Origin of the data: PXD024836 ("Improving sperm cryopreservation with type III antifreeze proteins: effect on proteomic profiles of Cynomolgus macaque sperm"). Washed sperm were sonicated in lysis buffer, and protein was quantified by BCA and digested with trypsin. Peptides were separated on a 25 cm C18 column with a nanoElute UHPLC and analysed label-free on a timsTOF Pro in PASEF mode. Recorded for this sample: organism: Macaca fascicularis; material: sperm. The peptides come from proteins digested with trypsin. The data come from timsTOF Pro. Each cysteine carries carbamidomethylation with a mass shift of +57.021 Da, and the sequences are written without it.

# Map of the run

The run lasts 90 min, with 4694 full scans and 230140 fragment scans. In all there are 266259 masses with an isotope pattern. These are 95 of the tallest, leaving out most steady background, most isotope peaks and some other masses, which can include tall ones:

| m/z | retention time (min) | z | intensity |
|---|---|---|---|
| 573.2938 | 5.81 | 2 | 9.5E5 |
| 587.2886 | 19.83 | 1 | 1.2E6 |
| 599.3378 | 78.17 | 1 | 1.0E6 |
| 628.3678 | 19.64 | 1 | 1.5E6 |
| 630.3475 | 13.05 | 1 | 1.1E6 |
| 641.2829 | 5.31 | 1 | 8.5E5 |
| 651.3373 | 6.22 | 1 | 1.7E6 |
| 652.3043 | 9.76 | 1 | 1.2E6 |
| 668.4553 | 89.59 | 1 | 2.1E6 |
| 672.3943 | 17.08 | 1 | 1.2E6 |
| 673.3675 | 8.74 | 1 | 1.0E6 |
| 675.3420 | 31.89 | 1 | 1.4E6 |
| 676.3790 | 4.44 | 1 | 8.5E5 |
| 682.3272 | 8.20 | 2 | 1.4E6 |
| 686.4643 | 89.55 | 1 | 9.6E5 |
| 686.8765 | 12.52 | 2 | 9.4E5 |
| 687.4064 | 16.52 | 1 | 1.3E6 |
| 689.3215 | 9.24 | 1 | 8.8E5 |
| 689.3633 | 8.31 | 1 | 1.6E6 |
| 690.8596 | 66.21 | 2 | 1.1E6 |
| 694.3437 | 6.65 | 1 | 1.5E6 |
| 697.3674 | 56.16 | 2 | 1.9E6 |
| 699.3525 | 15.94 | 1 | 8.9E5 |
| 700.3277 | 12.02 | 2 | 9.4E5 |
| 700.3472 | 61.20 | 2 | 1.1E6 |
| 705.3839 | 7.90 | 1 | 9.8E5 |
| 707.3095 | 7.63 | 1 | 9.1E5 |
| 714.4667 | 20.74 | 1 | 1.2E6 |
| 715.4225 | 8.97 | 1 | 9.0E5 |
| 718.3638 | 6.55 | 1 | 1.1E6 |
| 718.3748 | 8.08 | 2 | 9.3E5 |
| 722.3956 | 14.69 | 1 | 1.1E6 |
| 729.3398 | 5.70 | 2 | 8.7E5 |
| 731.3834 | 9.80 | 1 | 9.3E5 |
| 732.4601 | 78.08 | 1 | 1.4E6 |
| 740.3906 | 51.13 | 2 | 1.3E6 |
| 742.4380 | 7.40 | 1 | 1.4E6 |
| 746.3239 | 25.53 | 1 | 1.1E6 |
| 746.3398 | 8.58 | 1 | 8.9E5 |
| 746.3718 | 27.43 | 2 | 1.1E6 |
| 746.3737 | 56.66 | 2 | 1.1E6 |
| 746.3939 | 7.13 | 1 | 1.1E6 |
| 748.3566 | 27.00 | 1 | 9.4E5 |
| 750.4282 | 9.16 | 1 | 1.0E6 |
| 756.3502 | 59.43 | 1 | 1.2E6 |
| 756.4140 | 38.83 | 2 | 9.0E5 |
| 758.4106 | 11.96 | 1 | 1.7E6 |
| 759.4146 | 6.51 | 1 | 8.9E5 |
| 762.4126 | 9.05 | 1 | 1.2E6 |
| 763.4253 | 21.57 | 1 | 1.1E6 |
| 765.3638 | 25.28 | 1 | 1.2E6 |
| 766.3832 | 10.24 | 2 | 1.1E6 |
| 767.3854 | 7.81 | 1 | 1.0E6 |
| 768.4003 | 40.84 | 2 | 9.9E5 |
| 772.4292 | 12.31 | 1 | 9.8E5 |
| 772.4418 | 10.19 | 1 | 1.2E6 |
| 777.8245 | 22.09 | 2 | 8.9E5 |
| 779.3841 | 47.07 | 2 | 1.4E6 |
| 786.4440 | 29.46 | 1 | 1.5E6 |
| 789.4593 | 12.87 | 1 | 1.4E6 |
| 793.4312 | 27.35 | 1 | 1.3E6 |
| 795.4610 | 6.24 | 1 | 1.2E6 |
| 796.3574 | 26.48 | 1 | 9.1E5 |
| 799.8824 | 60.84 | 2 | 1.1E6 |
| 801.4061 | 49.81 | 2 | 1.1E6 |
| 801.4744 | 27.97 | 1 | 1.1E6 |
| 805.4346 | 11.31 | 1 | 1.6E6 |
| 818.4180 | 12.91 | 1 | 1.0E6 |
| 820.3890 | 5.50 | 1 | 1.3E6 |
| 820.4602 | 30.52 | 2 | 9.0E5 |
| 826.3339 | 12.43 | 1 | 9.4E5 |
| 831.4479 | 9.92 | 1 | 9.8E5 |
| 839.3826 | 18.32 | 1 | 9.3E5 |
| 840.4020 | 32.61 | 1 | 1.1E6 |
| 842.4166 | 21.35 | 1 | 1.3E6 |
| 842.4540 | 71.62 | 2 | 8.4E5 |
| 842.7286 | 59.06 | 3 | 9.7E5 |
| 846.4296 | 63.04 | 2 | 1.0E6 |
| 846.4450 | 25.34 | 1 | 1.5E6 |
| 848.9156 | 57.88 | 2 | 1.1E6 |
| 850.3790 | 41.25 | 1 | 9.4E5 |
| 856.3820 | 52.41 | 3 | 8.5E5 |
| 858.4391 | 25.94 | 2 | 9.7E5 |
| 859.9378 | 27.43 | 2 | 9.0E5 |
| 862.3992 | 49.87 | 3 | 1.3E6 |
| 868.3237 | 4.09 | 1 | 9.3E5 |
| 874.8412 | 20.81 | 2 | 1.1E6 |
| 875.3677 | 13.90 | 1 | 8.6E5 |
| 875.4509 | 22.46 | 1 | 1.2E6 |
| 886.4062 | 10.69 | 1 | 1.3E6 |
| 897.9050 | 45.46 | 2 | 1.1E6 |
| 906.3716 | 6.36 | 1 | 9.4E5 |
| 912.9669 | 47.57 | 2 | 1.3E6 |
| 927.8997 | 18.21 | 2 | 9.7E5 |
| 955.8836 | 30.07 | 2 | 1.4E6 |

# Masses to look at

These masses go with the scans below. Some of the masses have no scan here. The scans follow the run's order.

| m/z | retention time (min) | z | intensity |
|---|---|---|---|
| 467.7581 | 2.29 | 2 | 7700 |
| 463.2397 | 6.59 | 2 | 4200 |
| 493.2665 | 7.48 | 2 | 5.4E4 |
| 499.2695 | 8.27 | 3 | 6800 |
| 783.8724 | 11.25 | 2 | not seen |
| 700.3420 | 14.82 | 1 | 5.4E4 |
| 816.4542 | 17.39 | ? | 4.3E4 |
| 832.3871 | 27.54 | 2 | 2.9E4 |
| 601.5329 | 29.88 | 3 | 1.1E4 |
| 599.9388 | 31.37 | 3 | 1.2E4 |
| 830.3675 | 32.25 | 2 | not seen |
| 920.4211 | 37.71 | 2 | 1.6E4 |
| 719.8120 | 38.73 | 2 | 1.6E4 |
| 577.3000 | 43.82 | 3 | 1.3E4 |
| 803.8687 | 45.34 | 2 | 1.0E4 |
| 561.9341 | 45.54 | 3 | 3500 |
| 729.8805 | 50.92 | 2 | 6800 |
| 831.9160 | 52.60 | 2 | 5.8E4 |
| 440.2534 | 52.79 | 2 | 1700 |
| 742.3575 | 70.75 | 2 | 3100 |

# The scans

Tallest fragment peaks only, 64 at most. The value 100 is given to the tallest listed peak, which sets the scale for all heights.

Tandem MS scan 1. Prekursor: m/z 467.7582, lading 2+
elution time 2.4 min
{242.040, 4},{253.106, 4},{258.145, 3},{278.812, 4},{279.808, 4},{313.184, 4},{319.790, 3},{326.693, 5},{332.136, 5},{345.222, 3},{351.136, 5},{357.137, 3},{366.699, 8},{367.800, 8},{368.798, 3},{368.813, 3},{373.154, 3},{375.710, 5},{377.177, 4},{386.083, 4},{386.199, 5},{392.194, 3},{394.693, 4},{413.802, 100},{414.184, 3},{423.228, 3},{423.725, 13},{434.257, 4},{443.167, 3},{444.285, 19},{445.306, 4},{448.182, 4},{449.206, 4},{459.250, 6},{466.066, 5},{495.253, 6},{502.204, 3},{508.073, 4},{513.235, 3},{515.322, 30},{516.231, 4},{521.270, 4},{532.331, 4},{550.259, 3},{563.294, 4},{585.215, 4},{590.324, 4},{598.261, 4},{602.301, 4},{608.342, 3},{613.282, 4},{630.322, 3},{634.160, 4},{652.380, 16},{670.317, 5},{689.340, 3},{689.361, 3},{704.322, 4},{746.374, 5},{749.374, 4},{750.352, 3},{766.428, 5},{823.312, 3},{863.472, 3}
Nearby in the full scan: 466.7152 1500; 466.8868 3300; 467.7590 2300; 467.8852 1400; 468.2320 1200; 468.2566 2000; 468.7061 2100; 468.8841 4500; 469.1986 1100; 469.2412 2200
Labelled peaks:
345.222 → y(3)
444.285 → y(4)
515.322 → y(5)
652.380 → y(6)
326.693 → y(6) 2+
766.428 → y(7)
863.472 → y(8)
689.361 → b(7)
423.725 → y(8)-NH3 2+
459.250 → parent-NH3 2+
Call: APNHAVVAR
Probability: 99%
Close rivals: none found

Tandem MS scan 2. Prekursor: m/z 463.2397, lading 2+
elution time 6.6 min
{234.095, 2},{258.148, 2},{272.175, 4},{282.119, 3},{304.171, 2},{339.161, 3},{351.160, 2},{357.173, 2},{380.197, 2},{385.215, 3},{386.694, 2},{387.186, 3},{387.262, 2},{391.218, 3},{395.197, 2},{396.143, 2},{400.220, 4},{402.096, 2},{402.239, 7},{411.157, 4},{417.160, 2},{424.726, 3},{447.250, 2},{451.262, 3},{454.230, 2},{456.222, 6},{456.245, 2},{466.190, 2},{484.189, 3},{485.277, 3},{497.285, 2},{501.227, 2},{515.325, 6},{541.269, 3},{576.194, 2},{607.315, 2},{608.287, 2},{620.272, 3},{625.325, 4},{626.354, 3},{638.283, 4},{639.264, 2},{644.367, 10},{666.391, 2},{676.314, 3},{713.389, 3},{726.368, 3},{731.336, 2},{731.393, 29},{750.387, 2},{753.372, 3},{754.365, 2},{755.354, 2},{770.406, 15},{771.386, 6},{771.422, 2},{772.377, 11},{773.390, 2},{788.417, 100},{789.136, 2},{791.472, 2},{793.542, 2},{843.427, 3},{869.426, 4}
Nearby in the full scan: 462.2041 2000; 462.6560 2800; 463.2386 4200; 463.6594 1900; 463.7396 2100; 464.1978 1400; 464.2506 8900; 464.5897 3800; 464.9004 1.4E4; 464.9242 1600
Labelled peaks:
402.239 → y(3)
515.325 → y(4)
644.367 → y(5)
731.393 → y(6)
788.417 → y(7)
282.119 → b(3)
411.157 → b(4)
638.283 → b(6)
385.215 → y(3)-NH3
626.354 → y(5)-H2O
713.389 → y(6)-H2O
770.406 → y(7)-H2O
771.386 → y(7)-NH3
620.272 → b(6)-H2O
339.161 → internal-ELN-H2O
357.173 → internal-ELN
387.186 → internal-GSEL
Call: HGSELNLR
Probability: 99%
Close rivals: none found

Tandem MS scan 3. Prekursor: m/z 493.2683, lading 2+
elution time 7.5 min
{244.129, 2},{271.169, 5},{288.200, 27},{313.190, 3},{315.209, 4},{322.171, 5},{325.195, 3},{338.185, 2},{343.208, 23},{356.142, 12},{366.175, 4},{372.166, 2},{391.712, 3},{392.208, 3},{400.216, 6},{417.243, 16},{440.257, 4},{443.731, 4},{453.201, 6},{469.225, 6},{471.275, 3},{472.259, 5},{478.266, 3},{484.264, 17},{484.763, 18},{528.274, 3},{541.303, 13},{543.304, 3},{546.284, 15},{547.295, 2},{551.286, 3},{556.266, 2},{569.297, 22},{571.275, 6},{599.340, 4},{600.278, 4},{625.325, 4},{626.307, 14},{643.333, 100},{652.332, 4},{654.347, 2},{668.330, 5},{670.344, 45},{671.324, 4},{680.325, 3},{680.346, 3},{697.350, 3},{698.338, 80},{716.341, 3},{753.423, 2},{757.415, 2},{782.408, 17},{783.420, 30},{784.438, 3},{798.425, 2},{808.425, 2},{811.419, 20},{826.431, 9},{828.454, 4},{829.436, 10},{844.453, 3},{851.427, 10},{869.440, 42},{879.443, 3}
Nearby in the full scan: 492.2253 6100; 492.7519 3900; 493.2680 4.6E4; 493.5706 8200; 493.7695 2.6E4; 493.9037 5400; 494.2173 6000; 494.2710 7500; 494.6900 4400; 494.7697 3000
Labelled peaks:
288.200 → y(2)
417.243 → y(3)
546.284 → y(4)
643.333 → y(5)
322.171 → y(5) 2+
443.731 → y(7) 2+
343.208 → b(3)
440.257 → b(4)
569.297 → b(5)
698.338 → b(6)
811.419 → b(7)
271.169 → y(2)-NH3
400.216 → y(3)-NH3
528.274 → y(4)-H2O
625.325 → y(5)-H2O
626.307 → y(5)-NH3
782.408 → y(6)-NH3
391.712 → y(6)-NH3 2+
869.440 → y(7)-NH3
325.195 → b(3)-H2O
551.286 → b(5)-H2O
680.325 → b(6)-H2O
315.209 → a(3)
541.303 → a(5)
670.344 → a(6)
484.264 → parent-H2O 2+
484.763 → parent-NH3 2+
356.142 → internal-PEE
469.225 → internal-PEEL
Call: VSRPEELR
Probability: 99%
Close rivals: none found

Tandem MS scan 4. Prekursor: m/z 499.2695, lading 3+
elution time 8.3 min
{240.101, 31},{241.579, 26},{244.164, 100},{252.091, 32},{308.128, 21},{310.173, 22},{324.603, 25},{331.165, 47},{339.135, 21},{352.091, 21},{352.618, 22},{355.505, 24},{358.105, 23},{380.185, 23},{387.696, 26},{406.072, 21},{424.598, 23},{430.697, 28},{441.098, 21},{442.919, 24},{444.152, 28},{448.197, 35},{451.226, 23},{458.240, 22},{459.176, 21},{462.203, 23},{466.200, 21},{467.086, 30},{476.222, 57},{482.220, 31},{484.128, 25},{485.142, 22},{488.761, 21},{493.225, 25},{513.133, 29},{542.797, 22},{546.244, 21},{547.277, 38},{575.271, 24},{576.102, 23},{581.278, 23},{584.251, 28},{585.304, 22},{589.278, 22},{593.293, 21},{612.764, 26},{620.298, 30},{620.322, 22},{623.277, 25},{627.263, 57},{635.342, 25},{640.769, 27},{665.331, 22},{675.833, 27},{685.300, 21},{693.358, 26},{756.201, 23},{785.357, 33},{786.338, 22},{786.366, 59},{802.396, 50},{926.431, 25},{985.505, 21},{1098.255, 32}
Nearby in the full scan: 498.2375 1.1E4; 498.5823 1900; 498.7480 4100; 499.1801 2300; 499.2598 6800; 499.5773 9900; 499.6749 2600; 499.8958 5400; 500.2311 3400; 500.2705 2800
Labelled peaks:
244.164 → y(2)
585.304 → y(10) 2+
665.331 → b(6)
802.396 → b(7)
458.240 → b(8) 2+
310.173 → b(3)-NH3
785.357 → b(7)-NH3
Call: LNVSHNHISHIPK
Probability: 30%
Close rivals: none found

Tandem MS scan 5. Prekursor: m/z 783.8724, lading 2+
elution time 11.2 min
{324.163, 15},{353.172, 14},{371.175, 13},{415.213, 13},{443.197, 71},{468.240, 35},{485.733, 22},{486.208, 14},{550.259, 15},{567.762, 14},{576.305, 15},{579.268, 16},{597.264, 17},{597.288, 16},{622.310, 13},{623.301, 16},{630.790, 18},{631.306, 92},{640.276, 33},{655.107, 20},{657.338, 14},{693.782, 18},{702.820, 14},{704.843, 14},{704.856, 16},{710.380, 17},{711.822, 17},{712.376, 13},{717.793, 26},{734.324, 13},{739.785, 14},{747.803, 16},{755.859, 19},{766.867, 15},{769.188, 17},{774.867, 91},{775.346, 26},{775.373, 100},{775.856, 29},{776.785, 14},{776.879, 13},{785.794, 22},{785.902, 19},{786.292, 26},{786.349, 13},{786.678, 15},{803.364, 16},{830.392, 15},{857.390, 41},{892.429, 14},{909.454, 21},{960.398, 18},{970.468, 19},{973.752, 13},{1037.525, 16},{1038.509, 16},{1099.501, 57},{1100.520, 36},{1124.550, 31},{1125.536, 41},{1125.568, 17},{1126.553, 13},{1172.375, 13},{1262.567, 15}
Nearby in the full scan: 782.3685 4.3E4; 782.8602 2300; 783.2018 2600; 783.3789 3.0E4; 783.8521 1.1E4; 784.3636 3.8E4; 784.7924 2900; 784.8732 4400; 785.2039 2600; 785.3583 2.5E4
Labelled peaks:
468.240 → y(4)
597.288 → y(5)
710.380 → y(6)
909.454 → y(8)
1037.525 → y(9)
1124.550 → y(10)
631.306 → y(11) 2+
704.843 → y(12) 2+
443.197 → b(4)
786.349 → b(7)
857.390 → b(8)
970.468 → b(9)
485.733 → b(9) 2+
1099.501 → b(10)
550.259 → b(10) 2+
1262.567 → b(11)
579.268 → y(5)-H2O
892.429 → y(8)-NH3
622.310 → y(11)-H2O 2+
640.276 → b(6)-H2O
774.867 → parent-H2O 2+
775.373 → parent-NH3 2+
Call: GTFHSQQALEYGTK
Probability: 99%
Close rivals: none found

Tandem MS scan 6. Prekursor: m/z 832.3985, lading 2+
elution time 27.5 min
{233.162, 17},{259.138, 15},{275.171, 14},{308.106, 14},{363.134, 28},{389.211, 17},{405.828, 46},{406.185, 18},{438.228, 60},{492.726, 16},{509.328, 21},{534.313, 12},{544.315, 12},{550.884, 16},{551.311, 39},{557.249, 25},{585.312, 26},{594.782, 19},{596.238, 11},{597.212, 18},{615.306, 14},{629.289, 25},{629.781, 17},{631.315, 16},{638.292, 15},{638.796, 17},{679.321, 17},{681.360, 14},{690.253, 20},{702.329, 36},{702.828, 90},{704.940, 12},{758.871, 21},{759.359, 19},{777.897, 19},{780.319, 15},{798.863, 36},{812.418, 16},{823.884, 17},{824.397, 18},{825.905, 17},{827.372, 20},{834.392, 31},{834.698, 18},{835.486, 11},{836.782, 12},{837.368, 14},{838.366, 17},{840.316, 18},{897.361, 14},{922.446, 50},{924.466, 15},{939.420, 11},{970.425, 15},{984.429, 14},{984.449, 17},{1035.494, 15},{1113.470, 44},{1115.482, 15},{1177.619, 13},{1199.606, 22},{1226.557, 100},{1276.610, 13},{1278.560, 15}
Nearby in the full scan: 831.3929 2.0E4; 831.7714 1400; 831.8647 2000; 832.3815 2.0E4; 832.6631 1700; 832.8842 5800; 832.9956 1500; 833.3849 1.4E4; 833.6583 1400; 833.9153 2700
Labelled peaks:
275.171 → y(2)
438.228 → y(3)
551.311 → y(4)
922.446 → y(7)
594.782 → y(9) 2+
638.292 → y(10) 2+
702.329 → y(11) 2+
758.871 → y(12) 2+
389.211 → b(3)
984.449 → b(8)
492.726 → b(8) 2+
1113.470 → b(9)
557.249 → b(9) 2+
1226.557 → b(10)
759.359 → b(12) 2+
629.289 → y(10)-H2O 2+
629.781 → y(10)-NH3 2+
838.366 → b(7)-H2O
233.162 → a(2)
823.884 → parent-NH3 2+
638.796 → y(10) 2+ M+1
Call: FLQSHENQEIYQK
Probability: 99%
Close rivals: none found

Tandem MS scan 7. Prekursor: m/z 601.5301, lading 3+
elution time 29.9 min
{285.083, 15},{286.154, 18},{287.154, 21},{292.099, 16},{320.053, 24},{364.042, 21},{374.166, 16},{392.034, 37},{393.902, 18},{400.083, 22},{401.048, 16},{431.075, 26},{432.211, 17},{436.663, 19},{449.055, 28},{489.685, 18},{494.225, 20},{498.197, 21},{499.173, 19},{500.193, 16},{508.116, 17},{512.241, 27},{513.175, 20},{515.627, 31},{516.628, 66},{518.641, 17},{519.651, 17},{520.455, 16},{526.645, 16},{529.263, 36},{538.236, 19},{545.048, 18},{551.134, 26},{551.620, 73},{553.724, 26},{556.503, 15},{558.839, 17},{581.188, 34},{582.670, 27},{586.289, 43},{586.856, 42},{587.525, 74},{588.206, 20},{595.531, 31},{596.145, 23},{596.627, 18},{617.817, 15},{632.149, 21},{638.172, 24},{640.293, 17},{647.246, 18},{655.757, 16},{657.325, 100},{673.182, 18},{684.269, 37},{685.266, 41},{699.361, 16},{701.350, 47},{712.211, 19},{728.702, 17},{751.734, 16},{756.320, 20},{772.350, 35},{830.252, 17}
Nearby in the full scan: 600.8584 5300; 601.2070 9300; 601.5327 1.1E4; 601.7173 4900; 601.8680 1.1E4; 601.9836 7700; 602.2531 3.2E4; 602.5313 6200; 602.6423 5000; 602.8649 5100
Labelled peaks: -
Call: no reliable match

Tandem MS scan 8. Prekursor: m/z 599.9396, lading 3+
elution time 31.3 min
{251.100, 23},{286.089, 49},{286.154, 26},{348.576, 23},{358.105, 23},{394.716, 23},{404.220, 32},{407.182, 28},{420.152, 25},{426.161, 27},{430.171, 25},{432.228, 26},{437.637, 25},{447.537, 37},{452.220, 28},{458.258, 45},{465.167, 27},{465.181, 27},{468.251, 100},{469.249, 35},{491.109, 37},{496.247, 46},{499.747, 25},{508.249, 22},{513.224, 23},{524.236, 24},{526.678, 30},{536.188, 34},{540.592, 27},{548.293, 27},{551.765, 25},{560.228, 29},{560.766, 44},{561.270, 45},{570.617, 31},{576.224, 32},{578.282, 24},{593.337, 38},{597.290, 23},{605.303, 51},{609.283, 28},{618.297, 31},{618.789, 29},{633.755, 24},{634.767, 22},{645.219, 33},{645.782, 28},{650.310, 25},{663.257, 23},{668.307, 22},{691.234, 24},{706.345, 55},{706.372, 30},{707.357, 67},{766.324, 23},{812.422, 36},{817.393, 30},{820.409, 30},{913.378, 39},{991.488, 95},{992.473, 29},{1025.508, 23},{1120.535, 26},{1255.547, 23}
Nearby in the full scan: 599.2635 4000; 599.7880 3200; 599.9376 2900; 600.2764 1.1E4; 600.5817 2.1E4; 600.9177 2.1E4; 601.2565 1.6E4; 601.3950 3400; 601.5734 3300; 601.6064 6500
Labelled peaks:
468.251 → y(5)
605.303 → y(6)
706.372 → y(7)
991.488 → y(10)
496.247 → y(10) 2+
1120.535 → y(11)
560.766 → y(11) 2+
286.154 → b(2)
551.765 → y(11)-H2O 2+
609.283 → y(12)-NH3 2+
561.270 → y(11) 2+ M+1
Call: VWDYNEGEVTHVGVGH
Probability: 85%
Close rivals: none found

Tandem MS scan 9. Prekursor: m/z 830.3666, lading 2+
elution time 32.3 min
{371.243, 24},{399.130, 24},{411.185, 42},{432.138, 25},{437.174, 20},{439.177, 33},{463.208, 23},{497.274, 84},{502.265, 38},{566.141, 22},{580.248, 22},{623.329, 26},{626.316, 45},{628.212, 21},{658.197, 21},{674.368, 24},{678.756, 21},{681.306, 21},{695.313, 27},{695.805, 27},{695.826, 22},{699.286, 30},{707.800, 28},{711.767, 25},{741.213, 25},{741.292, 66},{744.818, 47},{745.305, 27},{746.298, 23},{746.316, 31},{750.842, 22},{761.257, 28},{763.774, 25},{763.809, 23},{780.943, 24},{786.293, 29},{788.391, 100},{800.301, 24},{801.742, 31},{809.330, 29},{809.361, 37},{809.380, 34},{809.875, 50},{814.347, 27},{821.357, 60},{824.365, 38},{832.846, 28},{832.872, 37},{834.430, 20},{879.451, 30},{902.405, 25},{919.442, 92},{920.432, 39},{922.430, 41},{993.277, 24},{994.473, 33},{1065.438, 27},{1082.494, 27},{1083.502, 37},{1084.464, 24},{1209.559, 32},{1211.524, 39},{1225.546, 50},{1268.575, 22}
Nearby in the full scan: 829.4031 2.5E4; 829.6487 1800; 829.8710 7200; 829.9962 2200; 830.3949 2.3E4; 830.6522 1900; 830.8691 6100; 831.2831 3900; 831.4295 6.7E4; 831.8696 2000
Labelled peaks:
502.265 → y(4)
788.391 → y(6)
919.442 → y(7)
1082.494 → y(8)
1211.524 → y(9)
1268.575 → y(10)
741.292 → b(6)
902.405 → y(7)-NH3
707.800 → y(11)-NH3 2+
821.357 → parent-H2O 2+
Call: IDYGEYMDK(carb)NNVR
Probability: 90%
Close rivals: none found

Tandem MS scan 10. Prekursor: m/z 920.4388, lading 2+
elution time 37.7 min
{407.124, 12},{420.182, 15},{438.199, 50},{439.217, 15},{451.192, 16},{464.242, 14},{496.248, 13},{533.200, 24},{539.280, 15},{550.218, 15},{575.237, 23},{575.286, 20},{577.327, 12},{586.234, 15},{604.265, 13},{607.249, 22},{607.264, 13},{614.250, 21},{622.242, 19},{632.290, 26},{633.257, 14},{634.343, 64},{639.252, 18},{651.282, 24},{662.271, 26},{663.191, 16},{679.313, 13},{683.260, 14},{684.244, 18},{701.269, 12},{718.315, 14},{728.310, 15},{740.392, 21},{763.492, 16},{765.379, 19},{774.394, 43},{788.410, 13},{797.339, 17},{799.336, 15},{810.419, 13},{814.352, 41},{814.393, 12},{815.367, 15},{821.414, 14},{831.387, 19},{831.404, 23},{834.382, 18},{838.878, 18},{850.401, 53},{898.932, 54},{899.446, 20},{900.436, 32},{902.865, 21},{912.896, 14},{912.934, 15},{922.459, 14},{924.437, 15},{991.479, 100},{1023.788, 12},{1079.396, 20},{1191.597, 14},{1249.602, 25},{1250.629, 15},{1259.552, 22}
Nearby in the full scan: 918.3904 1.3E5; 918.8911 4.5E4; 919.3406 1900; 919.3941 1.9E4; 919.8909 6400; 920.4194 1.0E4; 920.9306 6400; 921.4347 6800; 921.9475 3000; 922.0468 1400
Labelled peaks:
464.242 → y(4)
577.327 → y(5)
634.343 → y(6)
991.479 → y(9)
496.248 → y(9) 2+
1191.597 → y(11)
774.394 → y(14) 2+
632.290 → b(11) 2+
765.379 → y(14)-H2O 2+
575.237 → b(4)-NH3
718.315 → b(6)-H2O
831.404 → b(7)-H2O
Call: EYQK(carb)GSIPMEGLTTSR
Probability: 40%
Close rivals: none found

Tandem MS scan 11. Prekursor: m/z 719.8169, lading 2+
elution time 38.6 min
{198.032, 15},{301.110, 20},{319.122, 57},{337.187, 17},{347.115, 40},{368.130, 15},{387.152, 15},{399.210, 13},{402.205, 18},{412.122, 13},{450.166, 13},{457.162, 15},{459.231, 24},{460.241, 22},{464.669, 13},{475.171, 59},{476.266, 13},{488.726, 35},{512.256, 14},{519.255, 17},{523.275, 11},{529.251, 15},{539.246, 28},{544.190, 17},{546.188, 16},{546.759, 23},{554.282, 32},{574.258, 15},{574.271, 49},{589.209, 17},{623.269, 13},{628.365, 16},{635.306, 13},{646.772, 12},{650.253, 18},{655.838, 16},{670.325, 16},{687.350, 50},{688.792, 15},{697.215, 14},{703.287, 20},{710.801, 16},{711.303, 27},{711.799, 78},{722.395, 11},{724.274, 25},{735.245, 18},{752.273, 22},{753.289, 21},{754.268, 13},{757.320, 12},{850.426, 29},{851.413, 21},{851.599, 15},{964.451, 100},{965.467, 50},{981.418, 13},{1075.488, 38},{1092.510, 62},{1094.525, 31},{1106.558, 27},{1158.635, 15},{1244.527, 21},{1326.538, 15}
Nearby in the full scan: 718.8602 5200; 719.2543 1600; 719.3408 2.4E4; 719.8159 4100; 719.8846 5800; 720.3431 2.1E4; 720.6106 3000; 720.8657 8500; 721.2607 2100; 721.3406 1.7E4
Labelled peaks:
574.271 → y(4)
687.350 → y(5)
964.451 → y(7)
1092.510 → y(8)
546.759 → y(8) 2+
347.115 → b(2)
475.171 → b(3)
589.209 → b(4)
752.273 → b(5)
670.325 → y(5)-NH3
1075.488 → y(8)-NH3
457.162 → b(3)-H2O
735.245 → b(5)-NH3
319.122 → a(2)
710.801 → parent-H2O 2+
711.303 → parent-NH3 2+
539.246 → internal-YLDF
Call: CWQNYLDFHR
Probability: 98%
Close rivals: none found

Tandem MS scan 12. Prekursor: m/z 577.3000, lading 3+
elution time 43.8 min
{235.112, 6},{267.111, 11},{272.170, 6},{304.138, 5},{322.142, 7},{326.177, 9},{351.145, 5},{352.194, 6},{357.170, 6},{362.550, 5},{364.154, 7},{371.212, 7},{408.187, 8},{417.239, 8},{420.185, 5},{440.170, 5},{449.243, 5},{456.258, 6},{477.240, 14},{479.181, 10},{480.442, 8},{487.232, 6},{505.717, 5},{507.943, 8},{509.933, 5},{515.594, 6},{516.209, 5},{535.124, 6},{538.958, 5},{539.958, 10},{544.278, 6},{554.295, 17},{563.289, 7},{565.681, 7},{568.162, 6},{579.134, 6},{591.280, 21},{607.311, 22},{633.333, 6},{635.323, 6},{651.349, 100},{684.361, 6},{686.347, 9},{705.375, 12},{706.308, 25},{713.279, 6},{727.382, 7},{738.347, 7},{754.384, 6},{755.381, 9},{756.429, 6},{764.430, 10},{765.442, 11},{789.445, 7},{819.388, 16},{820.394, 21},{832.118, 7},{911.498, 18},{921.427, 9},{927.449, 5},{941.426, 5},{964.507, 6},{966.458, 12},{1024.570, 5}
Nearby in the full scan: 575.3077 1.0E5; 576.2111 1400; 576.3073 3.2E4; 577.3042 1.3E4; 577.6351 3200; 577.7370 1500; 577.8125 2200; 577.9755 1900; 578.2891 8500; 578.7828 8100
Labelled peaks:
417.239 → y(3)
554.295 → y(4)
651.349 → y(5)
326.177 → y(5) 2+
764.430 → y(6)
911.498 → y(7)
1024.570 → y(8)
538.958 → y(13) 3+
479.181 → b(4)
706.308 → b(6)
819.388 → b(7)
966.458 → b(8)
633.333 → y(5)-H2O
357.170 → internal-EIN
364.154 → internal-PHE
477.240 → internal-PHEI
591.280 → internal-PHEIN
Call: DPHEINIFLPHEIR
Probability: 99%
Close rivals: none found

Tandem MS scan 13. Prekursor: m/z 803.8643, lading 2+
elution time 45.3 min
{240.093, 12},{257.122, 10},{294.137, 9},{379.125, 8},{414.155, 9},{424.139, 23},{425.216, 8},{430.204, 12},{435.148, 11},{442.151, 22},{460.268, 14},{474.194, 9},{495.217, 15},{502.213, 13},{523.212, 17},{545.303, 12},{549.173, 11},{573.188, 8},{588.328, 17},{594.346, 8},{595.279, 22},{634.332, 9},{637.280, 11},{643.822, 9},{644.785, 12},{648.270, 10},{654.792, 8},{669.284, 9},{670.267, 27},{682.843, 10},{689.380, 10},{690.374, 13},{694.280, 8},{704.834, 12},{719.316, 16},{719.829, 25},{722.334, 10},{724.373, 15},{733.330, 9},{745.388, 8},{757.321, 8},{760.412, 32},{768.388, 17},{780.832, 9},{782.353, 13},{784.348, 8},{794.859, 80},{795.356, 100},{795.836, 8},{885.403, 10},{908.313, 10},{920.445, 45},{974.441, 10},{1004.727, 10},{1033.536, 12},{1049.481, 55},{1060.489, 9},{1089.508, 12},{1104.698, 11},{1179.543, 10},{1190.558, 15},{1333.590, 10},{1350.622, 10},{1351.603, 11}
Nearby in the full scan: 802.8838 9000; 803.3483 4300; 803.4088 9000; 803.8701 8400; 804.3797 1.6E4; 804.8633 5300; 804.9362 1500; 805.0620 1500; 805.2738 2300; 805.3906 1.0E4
Labelled peaks:
460.268 → y(4)
588.328 → y(5)
689.380 → y(6)
760.412 → y(7)
920.445 → y(8)
1049.481 → y(9)
1350.622 → y(12)
257.122 → b(2)
1333.590 → y(12)-NH3
240.093 → b(2)-NH3
442.151 → b(4)-NH3
669.284 → b(6)-H2O
670.267 → b(6)-NH3
794.859 → parent-H2O 2+
795.356 → parent-NH3 2+
Call: QQDSVECATQALEK
Probability: 99%
Close rivals: none found

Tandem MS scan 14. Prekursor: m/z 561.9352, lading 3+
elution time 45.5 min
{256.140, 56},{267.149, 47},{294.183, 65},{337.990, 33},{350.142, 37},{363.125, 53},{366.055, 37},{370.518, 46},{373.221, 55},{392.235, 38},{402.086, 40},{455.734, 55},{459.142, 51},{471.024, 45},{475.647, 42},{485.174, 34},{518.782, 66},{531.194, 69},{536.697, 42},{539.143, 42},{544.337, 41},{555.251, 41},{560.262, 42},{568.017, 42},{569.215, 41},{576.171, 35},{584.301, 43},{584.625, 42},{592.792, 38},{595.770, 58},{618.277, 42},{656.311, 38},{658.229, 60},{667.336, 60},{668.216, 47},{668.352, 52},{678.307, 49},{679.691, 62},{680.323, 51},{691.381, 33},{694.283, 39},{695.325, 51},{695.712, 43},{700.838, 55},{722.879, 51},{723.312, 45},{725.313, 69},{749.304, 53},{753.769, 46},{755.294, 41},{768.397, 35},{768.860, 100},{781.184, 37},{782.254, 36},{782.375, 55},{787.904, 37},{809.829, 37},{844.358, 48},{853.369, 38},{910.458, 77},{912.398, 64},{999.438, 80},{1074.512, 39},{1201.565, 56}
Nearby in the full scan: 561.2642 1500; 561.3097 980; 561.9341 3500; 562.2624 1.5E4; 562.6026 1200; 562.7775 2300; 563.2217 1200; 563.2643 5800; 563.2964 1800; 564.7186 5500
Labelled peaks:
294.183 → y(2)
667.336 → y(5)
782.375 → y(6)
910.458 → y(7)
455.734 → y(7) 2+
1201.565 → y(9)
695.325 → y(11) 2+
768.860 → y(12) 2+
373.221 → y(3)-H2O
592.792 → y(9)-NH3 2+
999.438 → b(8)-H2O
267.149 → a(2)
Call: FFSTQYKDEFPFK
Probability: 99%
Close rivals: none found

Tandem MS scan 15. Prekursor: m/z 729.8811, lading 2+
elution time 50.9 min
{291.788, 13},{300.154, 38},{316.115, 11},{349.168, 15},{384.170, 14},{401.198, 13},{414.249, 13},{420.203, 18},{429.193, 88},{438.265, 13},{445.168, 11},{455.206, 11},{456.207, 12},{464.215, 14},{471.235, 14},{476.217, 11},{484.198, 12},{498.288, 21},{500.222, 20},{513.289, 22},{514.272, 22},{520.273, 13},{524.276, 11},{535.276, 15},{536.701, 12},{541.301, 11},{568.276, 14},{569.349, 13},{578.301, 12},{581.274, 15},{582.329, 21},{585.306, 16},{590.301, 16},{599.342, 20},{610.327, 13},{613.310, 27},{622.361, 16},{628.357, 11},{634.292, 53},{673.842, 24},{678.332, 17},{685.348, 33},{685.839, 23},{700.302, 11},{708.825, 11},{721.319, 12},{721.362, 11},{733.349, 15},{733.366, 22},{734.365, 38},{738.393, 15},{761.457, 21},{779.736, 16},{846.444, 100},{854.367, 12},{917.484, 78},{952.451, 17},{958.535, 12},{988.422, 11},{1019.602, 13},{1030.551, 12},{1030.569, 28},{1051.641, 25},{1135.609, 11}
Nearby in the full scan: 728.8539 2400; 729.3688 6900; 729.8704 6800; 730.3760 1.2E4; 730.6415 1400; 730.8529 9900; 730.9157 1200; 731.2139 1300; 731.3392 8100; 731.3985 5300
Labelled peaks:
349.168 → y(3)
420.203 → y(4)
634.292 → y(6)
733.366 → y(7)
846.444 → y(8)
917.484 → y(9)
1030.569 → y(10)
300.154 → b(3)
429.193 → b(4)
613.310 → b(6)
524.276 → b(5)-H2O
401.198 → a(4)
721.362 → parent-NH3 2+
Call: LADELALVDVASDK
Probability: 99%
Close rivals: none found

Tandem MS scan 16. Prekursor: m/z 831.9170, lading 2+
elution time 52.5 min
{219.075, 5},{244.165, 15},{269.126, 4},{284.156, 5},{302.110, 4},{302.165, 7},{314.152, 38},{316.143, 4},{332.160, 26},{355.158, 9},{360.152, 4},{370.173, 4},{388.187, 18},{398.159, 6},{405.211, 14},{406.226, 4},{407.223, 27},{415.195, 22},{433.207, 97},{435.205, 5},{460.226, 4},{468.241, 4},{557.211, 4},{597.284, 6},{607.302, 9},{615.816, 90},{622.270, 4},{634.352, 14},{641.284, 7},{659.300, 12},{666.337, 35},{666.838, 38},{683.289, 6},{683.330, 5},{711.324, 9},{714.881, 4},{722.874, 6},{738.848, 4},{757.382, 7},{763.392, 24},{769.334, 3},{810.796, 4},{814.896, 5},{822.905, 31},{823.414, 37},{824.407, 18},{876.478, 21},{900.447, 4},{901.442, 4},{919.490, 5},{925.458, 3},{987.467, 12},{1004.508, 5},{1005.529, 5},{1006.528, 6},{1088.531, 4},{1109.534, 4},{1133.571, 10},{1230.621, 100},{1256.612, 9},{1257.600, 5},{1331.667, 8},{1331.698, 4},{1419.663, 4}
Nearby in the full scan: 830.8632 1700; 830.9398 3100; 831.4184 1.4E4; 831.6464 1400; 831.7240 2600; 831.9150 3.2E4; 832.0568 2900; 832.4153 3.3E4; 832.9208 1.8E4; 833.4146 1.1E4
Labelled peaks:
244.165 → y(2)
407.223 → y(3)
634.352 → y(5)
763.392 → y(6)
876.478 → y(7)
1133.571 → y(9)
1230.621 → y(10)
615.816 → y(10) 2+
1331.667 → y(11)
666.337 → y(11) 2+
722.874 → y(12) 2+
219.075 → b(2)
332.160 → b(3)
433.207 → b(4)
659.300 → b(6)
900.447 → b(8)
1256.612 → b(11)
1419.663 → b(12)
607.302 → y(10)-NH3 2+
757.382 → y(13)-H2O 2+
314.152 → b(3)-H2O
415.195 → b(4)-H2O
641.284 → b(6)-H2O
769.334 → b(7)-H2O
405.211 → a(4)
822.905 → parent-H2O 2+
823.414 → parent-NH3 2+
284.156 → internal-SLT-H2O
302.165 → internal-SLT
355.158 → internal-PEQ
468.241 → internal-PEQI
597.284 → internal-PEQIE
711.324 → internal-PEQIEN
666.838 → y(11) 2+ M+1
Call: MSLTPEQIENIYPK
Probability: 99%
Close rivals: none found

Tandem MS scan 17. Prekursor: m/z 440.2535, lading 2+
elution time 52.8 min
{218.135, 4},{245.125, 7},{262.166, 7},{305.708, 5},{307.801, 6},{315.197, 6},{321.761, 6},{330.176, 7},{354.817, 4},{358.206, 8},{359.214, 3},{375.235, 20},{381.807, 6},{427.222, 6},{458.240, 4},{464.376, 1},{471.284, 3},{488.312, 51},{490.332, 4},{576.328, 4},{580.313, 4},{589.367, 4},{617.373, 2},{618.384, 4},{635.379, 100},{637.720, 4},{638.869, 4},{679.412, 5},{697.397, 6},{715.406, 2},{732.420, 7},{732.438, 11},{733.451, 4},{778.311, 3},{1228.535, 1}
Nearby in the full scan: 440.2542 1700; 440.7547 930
Labelled peaks:
375.235 → y(3)
488.312 → y(4)
635.379 → y(5)
732.438 → y(6)
245.125 → b(2)
358.206 → y(3)-NH3
471.284 → y(4)-NH3
617.373 → y(5)-H2O
715.406 → y(6)-NH3
Call: FPFLSIR
Probability: 98%
Close rivals: none found

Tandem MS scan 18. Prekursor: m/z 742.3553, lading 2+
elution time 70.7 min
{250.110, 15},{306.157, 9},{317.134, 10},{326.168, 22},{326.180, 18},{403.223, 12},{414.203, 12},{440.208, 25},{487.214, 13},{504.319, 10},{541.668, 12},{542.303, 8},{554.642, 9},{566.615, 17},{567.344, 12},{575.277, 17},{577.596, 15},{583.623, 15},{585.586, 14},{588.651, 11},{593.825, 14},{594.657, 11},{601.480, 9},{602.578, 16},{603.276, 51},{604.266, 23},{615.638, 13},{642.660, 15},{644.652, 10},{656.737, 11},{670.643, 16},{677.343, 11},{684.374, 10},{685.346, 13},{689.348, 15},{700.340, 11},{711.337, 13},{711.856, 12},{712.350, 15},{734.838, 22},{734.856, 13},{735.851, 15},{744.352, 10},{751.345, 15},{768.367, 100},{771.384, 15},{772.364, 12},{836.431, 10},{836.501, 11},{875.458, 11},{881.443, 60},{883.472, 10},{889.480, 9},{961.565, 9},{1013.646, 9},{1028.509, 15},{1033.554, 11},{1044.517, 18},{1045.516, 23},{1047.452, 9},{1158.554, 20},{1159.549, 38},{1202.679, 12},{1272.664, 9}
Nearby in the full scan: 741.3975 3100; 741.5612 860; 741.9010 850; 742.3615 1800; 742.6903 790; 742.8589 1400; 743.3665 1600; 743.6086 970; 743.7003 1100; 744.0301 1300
Labelled peaks:
306.157 → y(2)
711.337 → y(5)
768.367 → y(6)
881.443 → y(7)
1044.517 → y(8)
1158.554 → y(9)
326.168 → b(3)
440.208 → b(4)
603.276 → b(5)
751.345 → y(6)-NH3
1047.452 → b(9)-H2O
575.277 → a(5)
1045.516 → y(8) M+1
Call: DPINYLGEYLMR
Probability: 99%
Close rivals: none found

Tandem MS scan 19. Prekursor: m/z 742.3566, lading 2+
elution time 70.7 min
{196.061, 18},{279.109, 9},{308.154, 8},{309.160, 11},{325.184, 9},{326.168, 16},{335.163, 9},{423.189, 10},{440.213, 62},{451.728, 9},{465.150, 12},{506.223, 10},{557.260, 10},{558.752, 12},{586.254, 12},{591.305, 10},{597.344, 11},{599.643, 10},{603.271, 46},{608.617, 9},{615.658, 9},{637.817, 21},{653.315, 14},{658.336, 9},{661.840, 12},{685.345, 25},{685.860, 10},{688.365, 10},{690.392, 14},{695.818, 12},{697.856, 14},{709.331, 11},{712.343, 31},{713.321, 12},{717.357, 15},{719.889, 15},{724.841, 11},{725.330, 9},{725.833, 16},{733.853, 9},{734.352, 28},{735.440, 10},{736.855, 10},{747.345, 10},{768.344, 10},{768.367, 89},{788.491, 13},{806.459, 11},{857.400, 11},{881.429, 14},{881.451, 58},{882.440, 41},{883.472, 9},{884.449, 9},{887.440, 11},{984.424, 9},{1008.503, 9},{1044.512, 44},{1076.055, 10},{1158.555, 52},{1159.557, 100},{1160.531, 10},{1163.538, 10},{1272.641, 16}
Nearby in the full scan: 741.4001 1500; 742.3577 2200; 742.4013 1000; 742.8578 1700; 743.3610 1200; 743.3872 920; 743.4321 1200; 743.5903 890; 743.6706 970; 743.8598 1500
Same precursor as scan 18 and at about the same time. Shared peaks include scan 18's b(3), b(4), b(5), y(6), y(7), y(8) and y(9).
Labelled peaks:
768.367 → y(6)
881.451 → y(7)
1044.512 → y(8)
1158.555 → y(9)
326.168 → b(3)
440.213 → b(4)
603.271 → b(5)
423.189 → b(4)-NH3
586.254 → b(5)-NH3
733.853 → parent-NH3 2+
325.184 → internal-PIN
Call: DPINYLGEYLMR
Probability: 80%
Close rivals: none found

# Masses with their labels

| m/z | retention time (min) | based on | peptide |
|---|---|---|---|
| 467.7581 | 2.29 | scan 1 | APNHAVVAR |
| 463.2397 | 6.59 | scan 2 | HGSELNLR |
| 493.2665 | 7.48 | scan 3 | VSRPEELR |
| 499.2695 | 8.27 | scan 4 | LNVSHNHISHIPK (only a guess) |
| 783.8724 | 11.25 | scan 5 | GTFHSQQALEYGTK |
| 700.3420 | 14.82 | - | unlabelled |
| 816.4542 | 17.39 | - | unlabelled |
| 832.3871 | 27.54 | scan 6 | FLQSHENQEIYQK |
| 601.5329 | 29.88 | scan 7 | unlabelled |
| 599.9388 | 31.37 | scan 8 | VWDYNEGEVTHVGVGH |
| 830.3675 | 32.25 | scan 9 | IDYGEYMDK(carb)NNVR |
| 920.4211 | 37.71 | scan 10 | EYQK(carb)GSIPMEGLTTSR (only a guess) |
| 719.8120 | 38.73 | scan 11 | CWQNYLDFHR |
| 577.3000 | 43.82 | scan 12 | DPHEINIFLPHEIR |
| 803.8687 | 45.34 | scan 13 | QQDSVECATQALEK |
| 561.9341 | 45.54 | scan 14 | FFSTQYKDEFPFK |
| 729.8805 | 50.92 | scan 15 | LADELALVDVASDK |
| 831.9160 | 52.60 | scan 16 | MSLTPEQIENIYPK |
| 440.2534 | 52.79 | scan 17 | FPFLSIR |
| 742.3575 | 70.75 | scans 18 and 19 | DPINYLGEYLMR |